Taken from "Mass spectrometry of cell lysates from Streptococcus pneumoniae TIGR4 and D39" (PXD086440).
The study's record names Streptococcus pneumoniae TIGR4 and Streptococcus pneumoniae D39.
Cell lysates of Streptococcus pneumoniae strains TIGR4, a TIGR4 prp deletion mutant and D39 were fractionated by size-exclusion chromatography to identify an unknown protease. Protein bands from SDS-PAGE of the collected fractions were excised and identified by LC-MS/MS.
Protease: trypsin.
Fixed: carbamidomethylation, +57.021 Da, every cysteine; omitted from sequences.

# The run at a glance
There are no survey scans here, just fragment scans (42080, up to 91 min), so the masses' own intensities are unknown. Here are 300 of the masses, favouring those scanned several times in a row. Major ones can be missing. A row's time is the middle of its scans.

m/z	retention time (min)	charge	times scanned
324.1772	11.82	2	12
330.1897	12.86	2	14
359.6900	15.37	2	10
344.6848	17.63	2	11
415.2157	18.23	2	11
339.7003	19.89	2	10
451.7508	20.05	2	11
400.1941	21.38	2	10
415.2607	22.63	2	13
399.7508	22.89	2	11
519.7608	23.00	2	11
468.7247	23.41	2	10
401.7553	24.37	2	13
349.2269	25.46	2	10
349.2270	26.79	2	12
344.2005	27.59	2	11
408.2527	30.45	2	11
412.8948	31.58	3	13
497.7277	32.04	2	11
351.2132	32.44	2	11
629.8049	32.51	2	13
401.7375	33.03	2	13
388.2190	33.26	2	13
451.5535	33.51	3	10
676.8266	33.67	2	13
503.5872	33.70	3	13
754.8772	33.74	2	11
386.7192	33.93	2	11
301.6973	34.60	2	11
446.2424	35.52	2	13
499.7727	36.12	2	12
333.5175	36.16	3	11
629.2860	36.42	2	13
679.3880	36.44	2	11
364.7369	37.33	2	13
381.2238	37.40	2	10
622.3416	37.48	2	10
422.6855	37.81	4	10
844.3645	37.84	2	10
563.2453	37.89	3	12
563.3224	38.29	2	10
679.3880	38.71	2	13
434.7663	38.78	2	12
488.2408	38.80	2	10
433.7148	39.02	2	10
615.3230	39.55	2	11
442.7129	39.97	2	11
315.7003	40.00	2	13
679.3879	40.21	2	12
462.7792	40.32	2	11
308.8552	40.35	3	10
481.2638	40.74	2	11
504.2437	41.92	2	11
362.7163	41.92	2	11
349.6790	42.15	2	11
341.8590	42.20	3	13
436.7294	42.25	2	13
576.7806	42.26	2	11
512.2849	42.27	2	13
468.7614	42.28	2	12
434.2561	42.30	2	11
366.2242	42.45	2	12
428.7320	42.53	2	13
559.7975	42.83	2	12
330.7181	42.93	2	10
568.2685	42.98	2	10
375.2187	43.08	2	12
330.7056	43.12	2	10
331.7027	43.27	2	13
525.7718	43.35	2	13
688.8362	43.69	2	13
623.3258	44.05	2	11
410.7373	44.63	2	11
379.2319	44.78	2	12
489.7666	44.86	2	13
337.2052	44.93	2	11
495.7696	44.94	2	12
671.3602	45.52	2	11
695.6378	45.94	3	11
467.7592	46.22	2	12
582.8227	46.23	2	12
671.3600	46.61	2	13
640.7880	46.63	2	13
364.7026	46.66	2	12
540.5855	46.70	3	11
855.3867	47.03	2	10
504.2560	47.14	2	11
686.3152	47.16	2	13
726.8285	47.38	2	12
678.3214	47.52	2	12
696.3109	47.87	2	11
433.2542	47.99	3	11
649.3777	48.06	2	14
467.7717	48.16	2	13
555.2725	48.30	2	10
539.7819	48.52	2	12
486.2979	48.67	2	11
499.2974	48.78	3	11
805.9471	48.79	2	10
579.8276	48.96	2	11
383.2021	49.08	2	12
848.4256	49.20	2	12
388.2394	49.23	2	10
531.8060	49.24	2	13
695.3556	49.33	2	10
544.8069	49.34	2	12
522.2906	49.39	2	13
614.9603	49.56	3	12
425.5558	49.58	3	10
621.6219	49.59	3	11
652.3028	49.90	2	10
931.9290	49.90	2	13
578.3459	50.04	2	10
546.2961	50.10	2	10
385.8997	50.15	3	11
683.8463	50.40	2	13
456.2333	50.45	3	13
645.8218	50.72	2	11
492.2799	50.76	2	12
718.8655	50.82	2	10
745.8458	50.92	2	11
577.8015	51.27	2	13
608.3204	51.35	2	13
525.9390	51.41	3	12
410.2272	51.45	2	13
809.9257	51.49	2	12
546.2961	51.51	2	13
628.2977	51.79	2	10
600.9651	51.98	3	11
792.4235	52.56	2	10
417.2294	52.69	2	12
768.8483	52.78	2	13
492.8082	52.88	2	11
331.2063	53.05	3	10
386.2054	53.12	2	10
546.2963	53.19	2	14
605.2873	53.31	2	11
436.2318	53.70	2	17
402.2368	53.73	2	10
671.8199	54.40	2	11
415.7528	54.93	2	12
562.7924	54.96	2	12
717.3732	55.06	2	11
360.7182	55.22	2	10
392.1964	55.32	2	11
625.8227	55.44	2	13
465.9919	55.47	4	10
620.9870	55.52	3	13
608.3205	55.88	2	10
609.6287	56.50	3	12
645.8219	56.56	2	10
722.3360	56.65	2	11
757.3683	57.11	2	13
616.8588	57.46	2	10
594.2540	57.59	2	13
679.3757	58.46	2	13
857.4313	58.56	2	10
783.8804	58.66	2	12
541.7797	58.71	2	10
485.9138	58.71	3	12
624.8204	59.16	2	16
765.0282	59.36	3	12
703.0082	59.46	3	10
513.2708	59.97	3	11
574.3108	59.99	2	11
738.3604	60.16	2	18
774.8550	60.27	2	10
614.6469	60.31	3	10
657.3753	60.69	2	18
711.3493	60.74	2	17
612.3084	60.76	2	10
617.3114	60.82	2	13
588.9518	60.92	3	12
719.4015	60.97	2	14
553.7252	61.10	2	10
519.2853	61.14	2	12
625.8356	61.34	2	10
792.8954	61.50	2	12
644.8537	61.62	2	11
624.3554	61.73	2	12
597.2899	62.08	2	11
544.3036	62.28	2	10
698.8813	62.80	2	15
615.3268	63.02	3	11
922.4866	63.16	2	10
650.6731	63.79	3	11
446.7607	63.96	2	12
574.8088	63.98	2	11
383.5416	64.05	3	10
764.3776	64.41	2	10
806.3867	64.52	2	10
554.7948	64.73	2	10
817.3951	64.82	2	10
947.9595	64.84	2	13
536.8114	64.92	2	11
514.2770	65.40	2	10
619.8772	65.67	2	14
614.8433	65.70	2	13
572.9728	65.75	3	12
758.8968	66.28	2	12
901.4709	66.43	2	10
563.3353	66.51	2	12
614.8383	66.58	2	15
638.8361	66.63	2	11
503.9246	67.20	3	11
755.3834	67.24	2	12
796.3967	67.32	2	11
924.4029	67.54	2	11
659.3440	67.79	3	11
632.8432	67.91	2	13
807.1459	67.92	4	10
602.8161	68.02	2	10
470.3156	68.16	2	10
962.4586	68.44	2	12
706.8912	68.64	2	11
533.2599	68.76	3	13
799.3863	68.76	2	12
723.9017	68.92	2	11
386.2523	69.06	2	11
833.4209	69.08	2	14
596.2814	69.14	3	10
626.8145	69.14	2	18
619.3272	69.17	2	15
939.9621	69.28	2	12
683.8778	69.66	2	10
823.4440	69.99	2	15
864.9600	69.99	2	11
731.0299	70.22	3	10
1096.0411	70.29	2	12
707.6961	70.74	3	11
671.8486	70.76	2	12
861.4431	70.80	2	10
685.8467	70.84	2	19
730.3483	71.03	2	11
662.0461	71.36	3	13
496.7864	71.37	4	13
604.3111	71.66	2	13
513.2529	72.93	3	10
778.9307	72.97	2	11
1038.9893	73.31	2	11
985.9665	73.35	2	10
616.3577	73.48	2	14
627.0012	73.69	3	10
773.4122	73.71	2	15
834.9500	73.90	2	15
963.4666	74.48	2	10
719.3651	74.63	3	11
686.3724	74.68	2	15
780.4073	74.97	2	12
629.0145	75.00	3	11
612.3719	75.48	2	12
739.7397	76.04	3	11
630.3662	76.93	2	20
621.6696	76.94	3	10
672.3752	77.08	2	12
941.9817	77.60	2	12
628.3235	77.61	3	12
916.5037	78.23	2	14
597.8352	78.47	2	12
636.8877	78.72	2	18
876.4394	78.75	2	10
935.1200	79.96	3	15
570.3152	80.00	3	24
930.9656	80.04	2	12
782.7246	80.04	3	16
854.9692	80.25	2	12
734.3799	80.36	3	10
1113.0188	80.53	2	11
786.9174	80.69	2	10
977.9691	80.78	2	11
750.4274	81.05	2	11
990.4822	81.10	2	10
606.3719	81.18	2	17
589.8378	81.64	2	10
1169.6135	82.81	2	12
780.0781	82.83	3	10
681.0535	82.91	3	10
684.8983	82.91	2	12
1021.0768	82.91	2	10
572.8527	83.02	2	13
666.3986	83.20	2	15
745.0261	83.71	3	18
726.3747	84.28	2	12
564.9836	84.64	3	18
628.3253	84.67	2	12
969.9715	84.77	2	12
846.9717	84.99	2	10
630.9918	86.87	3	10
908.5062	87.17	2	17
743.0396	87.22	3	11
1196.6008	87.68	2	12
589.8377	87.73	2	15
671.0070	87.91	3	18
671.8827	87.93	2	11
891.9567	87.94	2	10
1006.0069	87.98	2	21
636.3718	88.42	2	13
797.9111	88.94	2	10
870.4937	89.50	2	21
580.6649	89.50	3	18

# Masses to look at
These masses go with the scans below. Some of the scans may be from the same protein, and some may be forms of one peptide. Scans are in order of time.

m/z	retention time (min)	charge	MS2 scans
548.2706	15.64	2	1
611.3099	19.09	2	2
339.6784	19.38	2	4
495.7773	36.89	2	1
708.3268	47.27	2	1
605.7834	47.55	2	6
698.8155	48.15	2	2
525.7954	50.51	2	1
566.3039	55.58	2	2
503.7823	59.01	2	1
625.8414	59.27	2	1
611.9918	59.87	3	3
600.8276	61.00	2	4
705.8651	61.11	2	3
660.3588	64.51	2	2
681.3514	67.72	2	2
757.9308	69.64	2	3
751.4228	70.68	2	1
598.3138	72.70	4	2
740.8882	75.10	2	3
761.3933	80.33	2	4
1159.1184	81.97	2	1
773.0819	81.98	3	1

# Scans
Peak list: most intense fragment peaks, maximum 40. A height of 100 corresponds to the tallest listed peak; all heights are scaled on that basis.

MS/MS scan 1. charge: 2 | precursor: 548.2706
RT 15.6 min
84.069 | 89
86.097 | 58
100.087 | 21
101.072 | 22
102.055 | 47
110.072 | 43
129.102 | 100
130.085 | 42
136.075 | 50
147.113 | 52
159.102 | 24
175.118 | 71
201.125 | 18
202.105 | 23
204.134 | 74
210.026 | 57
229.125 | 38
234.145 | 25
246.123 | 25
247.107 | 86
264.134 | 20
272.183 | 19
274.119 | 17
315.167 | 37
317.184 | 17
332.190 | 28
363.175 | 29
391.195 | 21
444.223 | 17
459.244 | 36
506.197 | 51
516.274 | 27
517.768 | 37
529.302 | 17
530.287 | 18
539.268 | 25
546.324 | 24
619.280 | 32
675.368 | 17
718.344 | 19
First choice: QYEETLQGK, probability 99%
From: Penicillin-binding protein 2B (penA, A0A0H2ZQ75)
Labelled peaks: y1 at 147.113 | y2 at 204.134 | y3 at 332.190 | y5 at 546.324 | y6 at 675.368 | y1-H2O at 129.102 | y1-NH3 at 130.085 | y3-NH3 at 315.167 | y5-NH3 at 529.302 | b2-H2O at 274.119 | a1 at 101.072 | a2 at 264.134 | precursor-H2O++ at 539.268 | L/I immonium at 86.097 | E immonium at 102.055 | Y immonium at 136.075

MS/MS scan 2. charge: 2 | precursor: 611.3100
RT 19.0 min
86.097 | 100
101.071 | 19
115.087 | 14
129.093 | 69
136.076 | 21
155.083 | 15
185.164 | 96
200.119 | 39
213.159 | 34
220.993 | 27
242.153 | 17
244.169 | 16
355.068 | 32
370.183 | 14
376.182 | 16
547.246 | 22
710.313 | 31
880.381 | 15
First choice: IVEGIYGNNDK, probability 90%
From: Penicillin-binding protein 2B (penA, A0A0H2ZQ75)
Labelled peaks: y3 at 376.182 | y5 at 547.246 | y6 at 710.313 | b2 at 213.159 | a2 at 185.164 | L/I immonium at 86.097 | Y immonium at 136.076

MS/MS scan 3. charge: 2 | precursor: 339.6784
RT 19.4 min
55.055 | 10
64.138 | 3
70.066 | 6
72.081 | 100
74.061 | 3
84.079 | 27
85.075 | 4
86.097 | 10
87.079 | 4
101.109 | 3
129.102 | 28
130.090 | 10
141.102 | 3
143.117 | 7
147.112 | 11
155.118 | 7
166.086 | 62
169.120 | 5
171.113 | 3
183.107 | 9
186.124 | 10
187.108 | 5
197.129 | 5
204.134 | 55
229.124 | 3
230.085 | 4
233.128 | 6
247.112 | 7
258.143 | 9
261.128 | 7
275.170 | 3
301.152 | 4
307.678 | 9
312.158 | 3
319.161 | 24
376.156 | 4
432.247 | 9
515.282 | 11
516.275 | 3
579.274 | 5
First choice: no confident match

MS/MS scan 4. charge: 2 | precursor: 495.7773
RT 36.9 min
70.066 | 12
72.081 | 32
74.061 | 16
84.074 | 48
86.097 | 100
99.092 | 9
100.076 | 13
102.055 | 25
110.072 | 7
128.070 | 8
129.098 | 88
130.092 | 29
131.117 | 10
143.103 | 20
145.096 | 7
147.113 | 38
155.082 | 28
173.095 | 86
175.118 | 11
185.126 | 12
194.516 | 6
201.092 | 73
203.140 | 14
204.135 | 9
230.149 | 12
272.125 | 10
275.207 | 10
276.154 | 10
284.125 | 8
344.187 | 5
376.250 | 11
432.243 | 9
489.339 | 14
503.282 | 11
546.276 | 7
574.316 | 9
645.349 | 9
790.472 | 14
First choice: none found

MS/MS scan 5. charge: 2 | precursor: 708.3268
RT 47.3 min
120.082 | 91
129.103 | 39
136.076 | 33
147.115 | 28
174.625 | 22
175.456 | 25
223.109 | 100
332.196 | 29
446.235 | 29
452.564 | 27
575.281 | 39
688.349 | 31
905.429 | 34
First choice: SYFNSELENGGAK, probability 90%
From: Penicillin-binding protein 2B (penA, A0A0H2ZQ75)
Labelled peaks: y1 at 147.115 | y4 at 332.196 | y5 at 446.235 | y6 at 575.281 | y7 at 688.349 | y1-H2O at 129.103 | a2 at 223.109 | F immonium at 120.082 | Y immonium at 136.076

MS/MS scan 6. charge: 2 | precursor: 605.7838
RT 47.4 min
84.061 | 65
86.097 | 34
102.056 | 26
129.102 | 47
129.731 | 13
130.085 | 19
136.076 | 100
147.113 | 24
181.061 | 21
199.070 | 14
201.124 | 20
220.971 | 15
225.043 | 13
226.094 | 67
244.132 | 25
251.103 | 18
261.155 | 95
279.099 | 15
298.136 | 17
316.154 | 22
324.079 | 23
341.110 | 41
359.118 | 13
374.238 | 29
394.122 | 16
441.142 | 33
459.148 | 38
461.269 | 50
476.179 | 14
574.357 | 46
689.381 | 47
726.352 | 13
First choice: ENDYDLSINK, probability 99%
From: site-specific DNA-methyltransferase (adenine-specific) (SPD_0782, A0A0H2ZMF0)
Labelled peaks: y1 at 147.113 | y2 at 261.155 | y3 at 374.238 | y4 at 461.269 | y5 at 574.357 | y6 at 689.381 | b3 at 359.118 | y1-H2O at 129.102 | y1-NH3 at 130.085 | y2-NH3 at 244.132 | b3-H2O at 341.110 | a1 at 102.056 | LS internal at 201.124 | DY-CO internal at 251.103 | DY internal at 279.099 | DYD internal at 394.122 | L/I immonium at 86.097 | Y immonium at 136.076

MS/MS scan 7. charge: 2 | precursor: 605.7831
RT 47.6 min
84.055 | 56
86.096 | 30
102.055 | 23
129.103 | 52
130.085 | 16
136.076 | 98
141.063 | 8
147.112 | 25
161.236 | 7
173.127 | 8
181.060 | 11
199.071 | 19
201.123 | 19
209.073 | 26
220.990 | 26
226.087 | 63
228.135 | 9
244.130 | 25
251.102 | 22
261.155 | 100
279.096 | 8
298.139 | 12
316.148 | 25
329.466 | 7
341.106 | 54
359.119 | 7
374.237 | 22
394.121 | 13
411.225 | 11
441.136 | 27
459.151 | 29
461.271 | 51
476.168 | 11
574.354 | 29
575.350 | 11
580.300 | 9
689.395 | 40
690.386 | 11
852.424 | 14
The same precursor as scan 6 and at about the same time. Shared peaks include scan 6's b3, y1, y2, y3, y4 and y5.
First choice: ENDYDLSINK, probability 99%
From: site-specific DNA-methyltransferase (adenine-specific) (SPD_0782, A0A0H2ZMF0)
Labelled peaks: y1 at 147.112 | y2 at 261.155 | y3 at 374.237 | y4 at 461.271 | y5 at 574.354 | b3 at 359.119 | y1-H2O at 129.103 | y1-NH3 at 130.085 | y2-NH3 at 244.130 | b3-H2O at 341.106 | a1 at 102.055 | LS-CO internal at 173.127 | LS internal at 201.123 | IN internal at 228.135 | DY-CO internal at 251.102 | DY internal at 279.096 | DLS-H2O internal at 298.139 | DLS internal at 316.148 | DYD internal at 394.121 | L/I immonium at 86.096 | Y immonium at 136.076

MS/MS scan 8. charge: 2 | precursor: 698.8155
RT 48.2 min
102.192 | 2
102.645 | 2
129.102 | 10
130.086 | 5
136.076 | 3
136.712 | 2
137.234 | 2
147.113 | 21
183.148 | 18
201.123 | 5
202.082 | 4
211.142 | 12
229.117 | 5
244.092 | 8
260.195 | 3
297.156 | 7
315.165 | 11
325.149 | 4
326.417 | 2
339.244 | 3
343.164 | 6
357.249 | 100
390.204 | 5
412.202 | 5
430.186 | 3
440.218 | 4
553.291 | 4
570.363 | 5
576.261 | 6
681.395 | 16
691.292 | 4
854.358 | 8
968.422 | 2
First choice: LDSNIYDADNEK, probability 98%
From: ABC transporter, transmembrane protein Vexp3 (vex3, A0A0H2ZLM9)
Labelled peaks: y1 at 147.113 | y3 at 390.204 | y5 at 576.261 | y6 at 691.292 | y7 at 854.358 | b2 at 229.117 | b4 at 430.186 | y1-H2O at 129.102 | y1-NH3 at 130.086 | a2 at 201.123 | SNI-H2O internal at 297.156 | SNI internal at 315.165 | Y immonium at 136.076

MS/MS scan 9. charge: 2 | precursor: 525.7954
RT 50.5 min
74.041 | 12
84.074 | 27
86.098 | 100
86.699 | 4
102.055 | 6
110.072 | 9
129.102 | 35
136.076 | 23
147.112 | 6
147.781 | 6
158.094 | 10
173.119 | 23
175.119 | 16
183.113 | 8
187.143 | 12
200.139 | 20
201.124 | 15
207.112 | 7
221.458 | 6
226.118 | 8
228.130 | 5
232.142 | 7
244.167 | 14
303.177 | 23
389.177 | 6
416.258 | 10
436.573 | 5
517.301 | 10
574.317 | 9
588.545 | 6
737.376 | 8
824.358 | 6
First choice: LSLYTQTPK, probability 99%
From: Capsular polysaccharide biosynthesis protein, putative (SPD_1619, A0A0H2ZN23)
Labelled peaks: y1 at 147.112 | y2 at 244.167 | y5 at 574.317 | y6 at 737.376 | b2 at 201.124 | y1-H2O at 129.102 | y4-H2O++ at 228.130 | b2-H2O at 183.113 | L/I immonium at 86.098 | Y immonium at 136.076

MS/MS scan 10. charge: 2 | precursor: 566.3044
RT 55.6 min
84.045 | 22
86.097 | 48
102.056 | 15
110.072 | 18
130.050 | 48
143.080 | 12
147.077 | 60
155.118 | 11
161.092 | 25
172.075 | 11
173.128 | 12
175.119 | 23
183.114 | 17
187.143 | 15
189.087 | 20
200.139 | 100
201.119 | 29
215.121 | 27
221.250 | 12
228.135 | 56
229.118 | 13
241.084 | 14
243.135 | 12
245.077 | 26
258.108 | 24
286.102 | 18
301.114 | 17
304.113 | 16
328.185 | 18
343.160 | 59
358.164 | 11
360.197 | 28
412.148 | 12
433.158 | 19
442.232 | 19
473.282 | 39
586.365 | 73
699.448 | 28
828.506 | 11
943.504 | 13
First choice: TSDEILLANR, probability 50%; alternatively TSDELLLANR, probability 50%
From: Pyrroline-5-carboxylate reductase (proC, A0A0H2ZNT1)
Labelled peaks (first sequence): y1 at 175.119 | y3 at 360.197 | y4 at 473.282 | y5 at 586.365 | y6 at 699.448 | y7 at 828.506 | y8 at 943.504 | b2 at 189.087 | b3 at 304.113 | b4 at 433.158 | b3-H2O at 286.102 | a2 at 161.092 | E-H2O immonium at 84.045 | L/I immonium at 86.097 | E immonium at 102.056

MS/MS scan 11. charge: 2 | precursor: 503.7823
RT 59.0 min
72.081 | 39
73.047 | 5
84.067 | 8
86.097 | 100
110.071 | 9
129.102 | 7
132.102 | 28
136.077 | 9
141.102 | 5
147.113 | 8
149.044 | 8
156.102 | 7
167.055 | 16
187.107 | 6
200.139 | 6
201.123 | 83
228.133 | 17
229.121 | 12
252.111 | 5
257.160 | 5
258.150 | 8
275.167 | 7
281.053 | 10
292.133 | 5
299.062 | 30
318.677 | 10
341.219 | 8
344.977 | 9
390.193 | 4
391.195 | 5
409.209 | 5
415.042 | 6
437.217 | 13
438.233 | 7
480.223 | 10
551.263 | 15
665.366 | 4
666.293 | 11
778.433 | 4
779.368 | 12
First choice: DIINLYQK, probability 99%
From: Penicillin-binding protein 2B (penA, A0A0H2ZQ75)
Labelled peaks: y1 at 147.113 | y2 at 275.167 | y3 at 438.233 | y5 at 665.366 | y6 at 778.433 | b2 at 229.121 | y1-H2O at 129.102 | y2-H2O at 257.160 | y2-NH3 at 258.150 | a2 at 201.123 | IN-CO internal at 200.139 | IN internal at 228.133 | IIN internal at 341.219 | NLY internal at 391.195 | L/I immonium at 86.097 | Y immonium at 136.077

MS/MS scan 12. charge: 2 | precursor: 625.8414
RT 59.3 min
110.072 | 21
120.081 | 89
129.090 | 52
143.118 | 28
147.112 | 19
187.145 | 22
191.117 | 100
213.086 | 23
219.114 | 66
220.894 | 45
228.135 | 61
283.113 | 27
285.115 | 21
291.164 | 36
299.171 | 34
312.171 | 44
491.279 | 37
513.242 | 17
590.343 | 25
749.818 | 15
First choice: AFSNGALVSISGK, probability 90%
From: Penicillin-binding protein 2B (penA, A0A0H2ZQ75)
Labelled peaks: y1 at 147.112 | y3 at 291.164 | y5 at 491.279 | y6 at 590.343 | b2 at 219.114 | a2 at 191.117 | F immonium at 120.081

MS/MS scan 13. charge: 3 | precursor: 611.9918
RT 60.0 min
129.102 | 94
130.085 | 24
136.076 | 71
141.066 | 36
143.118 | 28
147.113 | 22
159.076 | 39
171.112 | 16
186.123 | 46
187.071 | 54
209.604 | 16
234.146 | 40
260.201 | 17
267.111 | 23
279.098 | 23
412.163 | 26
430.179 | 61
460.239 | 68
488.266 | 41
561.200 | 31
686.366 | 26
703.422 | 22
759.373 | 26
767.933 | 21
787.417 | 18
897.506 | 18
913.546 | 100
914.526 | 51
First choice: GEIYDASGKPLVENTLK, probability 65%; alternatively GEIYDASGKPLVENTIK, probability 25%
From: Penicillin-binding protein 2B (penA, A0A0H2ZQ75)
Labelled peaks (first sequence): y1 at 147.113 | y2 at 260.201 | y8 at 913.546 | y13++ at 686.366 | b2 at 187.071 | y1-H2O at 129.102 | y1-NH3 at 130.085 | a2 at 159.076 | Y immonium at 136.076

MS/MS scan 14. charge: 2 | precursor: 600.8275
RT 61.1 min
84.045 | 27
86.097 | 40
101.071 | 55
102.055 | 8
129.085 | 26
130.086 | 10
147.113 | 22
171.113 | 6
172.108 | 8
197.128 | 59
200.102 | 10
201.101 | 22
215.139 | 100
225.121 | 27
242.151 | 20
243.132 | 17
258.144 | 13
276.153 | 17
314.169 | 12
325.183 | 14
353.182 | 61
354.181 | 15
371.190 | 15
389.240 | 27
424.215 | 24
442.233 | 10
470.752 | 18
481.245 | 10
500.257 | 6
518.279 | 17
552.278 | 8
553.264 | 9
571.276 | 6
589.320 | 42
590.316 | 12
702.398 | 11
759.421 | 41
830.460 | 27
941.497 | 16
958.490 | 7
First choice: EIQAGLAELEK, probability 99%
From: site-specific DNA-methyltransferase (adenine-specific) (SPD_0782, A0A0H2ZMF0)
Labelled peaks: y1 at 147.113 | y2 at 276.153 | y3 at 389.240 | y4 at 518.279 | y5 at 589.320 | y6 at 702.398 | y7 at 759.421 | y8 at 830.460 | b2 at 243.132 | b3 at 371.190 | b4 at 442.233 | y1-NH3 at 130.086 | y2-H2O at 258.144 | y9-NH3 at 941.497 | y9-H2O++ at 470.752 | b2-H2O at 225.121 | b3-H2O at 353.182 | b4-H2O at 424.215 | b5-H2O at 481.245 | a1 at 102.055 | a2 at 215.139 | GL internal at 171.113 | QA-CO internal at 172.108 | QA internal at 200.102 | IQ internal at 242.151 | LAE internal at 314.169 | E-H2O immonium at 84.045 | L/I immonium at 86.097 | Q immonium at 101.071

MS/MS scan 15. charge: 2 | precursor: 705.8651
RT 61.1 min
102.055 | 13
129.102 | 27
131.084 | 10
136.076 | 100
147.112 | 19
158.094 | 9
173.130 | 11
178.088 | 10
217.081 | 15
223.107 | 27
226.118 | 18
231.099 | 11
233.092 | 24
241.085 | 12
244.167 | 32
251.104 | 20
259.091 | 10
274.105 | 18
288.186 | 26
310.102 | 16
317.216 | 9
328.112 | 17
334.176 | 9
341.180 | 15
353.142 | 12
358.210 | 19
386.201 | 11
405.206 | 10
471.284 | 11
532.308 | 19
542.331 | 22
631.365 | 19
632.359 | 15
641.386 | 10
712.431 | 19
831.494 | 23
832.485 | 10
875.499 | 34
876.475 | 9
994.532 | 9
First choice: YSEGVYAVALNPK, probability 99%
From: Penicillin-binding protein 2B (penA, A0A0H2ZQ75)
Labelled peaks: y1 at 147.112 | y2 at 244.167 | y3 at 358.210 | y4 at 471.284 | y5 at 542.331 | y6 at 641.386 | y7 at 712.431 | y8 at 875.499 | b2 at 251.104 | y1-H2O at 129.102 | y3-NH3 at 341.180 | b2-H2O at 233.092 | a2 at 223.107 | SE internal at 217.081 | SEG internal at 274.105 | VYA internal at 334.176 | E immonium at 102.055 | Y immonium at 136.076

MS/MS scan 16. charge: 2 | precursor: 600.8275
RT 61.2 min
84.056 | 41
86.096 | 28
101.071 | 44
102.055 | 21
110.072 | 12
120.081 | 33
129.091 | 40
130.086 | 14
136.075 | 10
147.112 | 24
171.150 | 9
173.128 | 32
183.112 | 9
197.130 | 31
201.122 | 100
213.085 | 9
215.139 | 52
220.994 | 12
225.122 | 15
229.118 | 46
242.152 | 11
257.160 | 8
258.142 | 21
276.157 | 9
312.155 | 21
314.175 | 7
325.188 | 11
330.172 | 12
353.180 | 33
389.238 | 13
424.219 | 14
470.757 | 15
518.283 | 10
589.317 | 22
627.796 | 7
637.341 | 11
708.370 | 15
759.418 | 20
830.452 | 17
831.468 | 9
Same precursor as scan 14 and at about the same time. Shared peaks include that scan's y1, y2, y3, y4, y5, y7 and y8.
First choice: EIQAGLAELEK, probability 99%
From: site-specific DNA-methyltransferase (adenine-specific) (SPD_0782, A0A0H2ZMF0)
Labelled peaks: y1 at 147.112 | y2 at 276.157 | y3 at 389.238 | y4 at 518.283 | y5 at 589.317 | y7 at 759.418 | y8 at 830.452 | y1-NH3 at 130.086 | y2-H2O at 258.142 | y9-H2O++ at 470.757 | b2-H2O at 225.122 | b3-H2O at 353.180 | b4-H2O at 424.219 | a1 at 102.055 | a2 at 215.139 | L/I immonium at 86.096 | Q immonium at 101.071

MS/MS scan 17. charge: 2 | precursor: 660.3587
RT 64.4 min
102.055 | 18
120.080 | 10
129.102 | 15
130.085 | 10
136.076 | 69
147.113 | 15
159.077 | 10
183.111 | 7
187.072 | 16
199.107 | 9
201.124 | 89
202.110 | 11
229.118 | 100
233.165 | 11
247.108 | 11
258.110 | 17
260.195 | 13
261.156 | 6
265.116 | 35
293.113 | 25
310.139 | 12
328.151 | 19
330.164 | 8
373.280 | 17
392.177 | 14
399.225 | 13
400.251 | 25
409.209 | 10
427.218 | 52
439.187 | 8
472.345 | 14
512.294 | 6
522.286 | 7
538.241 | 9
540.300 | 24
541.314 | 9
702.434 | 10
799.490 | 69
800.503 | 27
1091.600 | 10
First choice: VEYEPTEVILK, probability 99%
From: site-specific DNA-methyltransferase (adenine-specific) (SPD_0782, A0A0H2ZMF0)
Labelled peaks: y1 at 147.113 | y2 at 260.195 | y3 at 373.280 | y4 at 472.345 | y6 at 702.434 | y7 at 799.490 | y7++ at 400.251 | y9 at 1091.600 | b2 at 229.118 | b3 at 392.177 | y1-H2O at 129.102 | y1-NH3 at 130.085 | a2 at 201.124 | PT internal at 199.107 | EY-CO internal at 265.116 | EY internal at 293.113 | EPT-H2O internal at 310.139 | EPT internal at 328.151 | TEV internal at 330.164 | PTEV internal at 427.218 | PTEVI internal at 540.300 | E immonium at 102.055 | Y immonium at 136.076

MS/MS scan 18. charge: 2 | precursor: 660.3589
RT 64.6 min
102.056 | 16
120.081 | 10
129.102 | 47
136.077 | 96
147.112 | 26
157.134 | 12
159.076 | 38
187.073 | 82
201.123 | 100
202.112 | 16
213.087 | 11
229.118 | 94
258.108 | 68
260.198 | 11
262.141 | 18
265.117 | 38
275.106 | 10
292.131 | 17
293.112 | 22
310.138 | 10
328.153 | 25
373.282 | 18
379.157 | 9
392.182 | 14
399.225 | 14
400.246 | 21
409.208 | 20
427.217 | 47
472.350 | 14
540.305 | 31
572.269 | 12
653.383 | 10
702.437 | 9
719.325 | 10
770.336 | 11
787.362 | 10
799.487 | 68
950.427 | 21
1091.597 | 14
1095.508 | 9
The same precursor as scan 17 and at about the same time. The peaks in common include scan 17's y1, y2, y3, y4, y6, y7, y7++ and y9.
First choice: VEYEPTEVILK, probability 99%
From: site-specific DNA-methyltransferase (adenine-specific) (SPD_0782, A0A0H2ZMF0)
Labelled peaks: y1 at 147.112 | y2 at 260.198 | y3 at 373.282 | y4 at 472.350 | y6 at 702.437 | y7 at 799.487 | y7++ at 400.246 | y9 at 1091.597 | b2 at 229.118 | b3 at 392.182 | b6 at 719.325 | y1-H2O at 129.102 | a2 at 201.123 | EY-CO internal at 265.117 | EY internal at 293.112 | EPT-H2O internal at 310.138 | EPT internal at 328.153 | PTEV internal at 427.217 | PTEVI internal at 540.305 | PTEVIL internal at 653.383 | E immonium at 102.056 | Y immonium at 136.077
Another precursor seems to contribute: DAALYQSYFDK/2 at m/z 660.81, with b2 at 187.073 | b3 at 258.108 | y2 at 262.141 | y3 at 409.208 | y4 at 572.269 | y6 at 787.362 | y7 at 950.427

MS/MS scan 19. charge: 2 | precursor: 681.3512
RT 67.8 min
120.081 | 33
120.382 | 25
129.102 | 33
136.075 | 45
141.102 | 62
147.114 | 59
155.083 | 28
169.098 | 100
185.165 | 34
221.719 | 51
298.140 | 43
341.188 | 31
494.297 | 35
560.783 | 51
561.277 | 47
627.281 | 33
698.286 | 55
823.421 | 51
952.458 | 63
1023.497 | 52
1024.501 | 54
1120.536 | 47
First choice: AGLPAEEAEAYLK, probability 99%
From: Penicillin-binding protein 2B (penA, A0A0H2ZQ75)
Labelled peaks: y1 at 147.114 | y4 at 494.297 | y7 at 823.421 | y8 at 952.458 | y9 at 1023.497 | y10 at 1120.536 | y10++ at 560.783 | y1-H2O at 129.102 | PAE internal at 298.140 | Y immonium at 136.075 | y9 M+1 at 1024.501

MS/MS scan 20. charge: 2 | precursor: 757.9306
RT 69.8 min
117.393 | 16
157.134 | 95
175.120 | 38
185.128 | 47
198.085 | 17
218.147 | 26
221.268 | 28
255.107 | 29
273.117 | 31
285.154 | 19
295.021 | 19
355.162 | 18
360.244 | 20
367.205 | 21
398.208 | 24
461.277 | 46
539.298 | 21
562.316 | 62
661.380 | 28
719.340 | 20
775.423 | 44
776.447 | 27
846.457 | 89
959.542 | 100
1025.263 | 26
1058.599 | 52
First choice: AIGNTVLANVTSGVAK, probability 99%
From: ABC transporter, transmembrane protein Vexp3 (vex3, A0A0H2ZLM9)
Labelled peaks: y2 at 218.147 | y5 at 461.277 | y6 at 562.316 | y7 at 661.380 | y8 at 775.423 | y9 at 846.457 | y10 at 959.542 | y11 at 1058.599 | b2 at 185.128 | a2 at 157.134 | GNT-H2O internal at 255.107 | GNT internal at 273.117 | IGN internal at 285.154

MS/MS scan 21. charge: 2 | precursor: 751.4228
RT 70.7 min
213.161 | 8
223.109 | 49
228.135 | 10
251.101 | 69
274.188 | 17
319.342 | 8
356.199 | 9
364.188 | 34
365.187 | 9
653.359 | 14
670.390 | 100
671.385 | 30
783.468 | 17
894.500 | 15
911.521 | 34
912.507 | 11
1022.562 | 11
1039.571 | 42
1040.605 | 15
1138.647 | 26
First choice: SYIVQQIPLGEVR, probability 99%
From: Lipoprotein signal peptidase (lspA, Q8DQ64)
Labelled peaks: y2 at 274.188 | y6 at 670.390 | y7 at 783.468 | y8 at 911.521 | y9 at 1039.571 | y10 at 1138.647 | b2 at 251.101 | b3 at 364.188 | y6-NH3 at 653.359 | y8-NH3 at 894.500 | y9-NH3 at 1022.562 | a2 at 223.109

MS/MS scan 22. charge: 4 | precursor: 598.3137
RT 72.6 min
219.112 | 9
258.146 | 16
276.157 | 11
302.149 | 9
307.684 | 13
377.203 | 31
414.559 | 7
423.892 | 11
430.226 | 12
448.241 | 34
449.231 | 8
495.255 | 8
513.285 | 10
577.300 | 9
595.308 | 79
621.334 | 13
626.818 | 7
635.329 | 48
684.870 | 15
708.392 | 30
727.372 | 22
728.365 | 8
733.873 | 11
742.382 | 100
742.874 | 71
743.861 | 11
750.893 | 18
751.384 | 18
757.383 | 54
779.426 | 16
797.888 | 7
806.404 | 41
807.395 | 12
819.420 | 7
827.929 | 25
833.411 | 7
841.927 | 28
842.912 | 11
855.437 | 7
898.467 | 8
First choice: no confident match

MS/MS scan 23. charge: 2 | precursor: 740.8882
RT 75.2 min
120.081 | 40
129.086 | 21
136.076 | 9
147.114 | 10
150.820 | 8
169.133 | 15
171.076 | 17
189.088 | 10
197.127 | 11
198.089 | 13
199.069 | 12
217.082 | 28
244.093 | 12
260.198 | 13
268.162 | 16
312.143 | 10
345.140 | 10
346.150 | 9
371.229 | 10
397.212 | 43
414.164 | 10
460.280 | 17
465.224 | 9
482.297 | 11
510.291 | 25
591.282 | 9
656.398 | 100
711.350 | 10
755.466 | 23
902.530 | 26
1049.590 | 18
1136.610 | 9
First choice: TDQSFFVPVAEIK, probability 99%
From: site-specific DNA-methyltransferase (adenine-specific) (SPD_0782, A0A0H2ZMF0)
Labelled peaks: y1 at 147.114 | y2 at 260.198 | y4 at 460.280 | y6 at 656.398 | y7 at 755.466 | y8 at 902.530 | y9 at 1049.590 | b2 at 217.082 | b3 at 345.140 | y3-H2O at 371.229 | b2-H2O at 199.069 | b4-H2O at 414.164 | a2 at 189.088 | VP-CO internal at 169.133 | VP internal at 197.127 | DQ internal at 244.093 | PVAEI internal at 510.291 | F immonium at 120.081

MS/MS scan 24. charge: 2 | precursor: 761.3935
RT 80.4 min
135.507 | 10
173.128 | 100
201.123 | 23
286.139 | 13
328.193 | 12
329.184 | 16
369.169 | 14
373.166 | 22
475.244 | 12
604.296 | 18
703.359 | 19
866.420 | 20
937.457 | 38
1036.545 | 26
First choice: TVGDLVAYVEEQAK, probability 99%
From: Acyl carrier protein (acpP, P0A2W0)
Labelled peaks: y4 at 475.244 | y5 at 604.296 | y6 at 703.359 | y7 at 866.420 | y8 at 937.457 | y9 at 1036.545 | b2 at 201.123 | b4 at 373.166 | y3-NH3 at 329.184 | a2 at 173.128 | GDL internal at 286.139

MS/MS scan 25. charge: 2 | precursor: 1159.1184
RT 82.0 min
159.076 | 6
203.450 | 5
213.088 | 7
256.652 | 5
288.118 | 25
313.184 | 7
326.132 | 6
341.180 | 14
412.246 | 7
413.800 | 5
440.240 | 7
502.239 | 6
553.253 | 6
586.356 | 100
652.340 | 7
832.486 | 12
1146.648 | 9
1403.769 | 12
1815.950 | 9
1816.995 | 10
First choice: TGELTPDSLGTVTNVFVPGSVVK, probability 90%
From: Penicillin-binding protein 2B (penA, A0A0H2ZQ75)
Labelled peaks: y6 at 586.356 | y8 at 832.486 | y11 at 1146.648 | y14 at 1403.769 | y18 at 1815.950 | b2 at 159.076 | b3 at 288.118 | b5 at 502.239 | PD internal at 213.088 | VPGS internal at 341.180

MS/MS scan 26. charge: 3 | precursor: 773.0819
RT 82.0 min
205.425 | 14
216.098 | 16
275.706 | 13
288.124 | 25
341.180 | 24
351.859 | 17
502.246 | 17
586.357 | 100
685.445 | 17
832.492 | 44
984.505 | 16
The same neutral mass as scan 25, at another charge and at about the same time. The peaks in common include scan 25's b3, b5, y6 and y8.
First choice: TGELTPDSLGTVTNVFVPGSVVK, probability 60%; alternatively none of these, probability 40%
From: Penicillin-binding protein 2B (penA, A0A0H2ZQ75), if the peptide is right
Labelled peaks: y6 at 586.357 | y8 at 832.492 | b3 at 288.124 | b5 at 502.246 | TN internal at 216.098 | VPGS internal at 341.180

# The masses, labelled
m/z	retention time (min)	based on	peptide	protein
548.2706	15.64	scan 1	QYEETLQGK	penA
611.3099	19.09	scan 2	IVEGIYGNNDK	penA
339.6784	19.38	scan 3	no label	-
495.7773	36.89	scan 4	no label	-
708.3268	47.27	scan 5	SYFNSELENGGAK	penA
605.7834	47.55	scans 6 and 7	ENDYDLSINK	site-specific DNA-methyltransferase (adenine-specific) (A0A0H2ZMF0)
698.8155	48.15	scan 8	LDSNIYDADNEK	vex3
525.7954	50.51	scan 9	LSLYTQTPK	Capsular polysaccharide biosynthesis protein, putative (A0A0H2ZN23)
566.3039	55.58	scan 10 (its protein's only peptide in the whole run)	TSDEILLANR (I or L uncertain)	proC (rests on one peptide)
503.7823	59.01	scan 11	DIINLYQK	penA
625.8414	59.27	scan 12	AFSNGALVSISGK	penA
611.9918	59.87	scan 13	GEIYDASGKPLVENTLK (I or L uncertain)	penA
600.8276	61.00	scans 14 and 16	EIQAGLAELEK	site-specific DNA-methyltransferase (adenine-specific) (A0A0H2ZMF0)
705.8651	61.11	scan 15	YSEGVYAVALNPK	penA
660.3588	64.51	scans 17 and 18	VEYEPTEVILK	site-specific DNA-methyltransferase (adenine-specific) (A0A0H2ZMF0)
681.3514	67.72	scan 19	AGLPAEEAEAYLK	penA
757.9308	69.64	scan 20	AIGNTVLANVTSGVAK	vex3
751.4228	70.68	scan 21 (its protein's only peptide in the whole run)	SYIVQQIPLGEVR	lspA (rests on one peptide)
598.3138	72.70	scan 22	no label	-
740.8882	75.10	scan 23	TDQSFFVPVAEIK	site-specific DNA-methyltransferase (adenine-specific) (A0A0H2ZMF0)
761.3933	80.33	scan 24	TVGDLVAYVEEQAK	acpP
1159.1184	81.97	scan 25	TGELTPDSLGTVTNVFVPGSVVK	penA
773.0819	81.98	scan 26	TGELTPDSLGTVTNVFVPGSVVK (uncertain)	penA, if the peptide is right

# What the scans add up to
- Scans 1, 2, 5, 11, 12, 13, 15, 19 and 25: 9 peptides of Penicillin-binding protein 2B (penA, A0A0H2ZQ75). These scans cover residues 61-77, 242-254, 271-279, 326-351, 367-389, 546-556, 603-615 and 668-675 of its 680 residues. Scan 26 may belong here too.
- Scans 6, 7, 14, 16, 17, 18 and 23: 4 peptides of site-specific DNA-methyltransferase (adenine-specific) (SPD_0782, A0A0H2ZMF0). These scans cover residues 435-457, 466-476 and 484-494 of its 497 residues.
- Scans 8 and 20: 2 peptides of ABC transporter, transmembrane protein Vexp3 (vex3, A0A0H2ZLM9). These scans cover residues 183-194 and 373-388 of its 459 residues.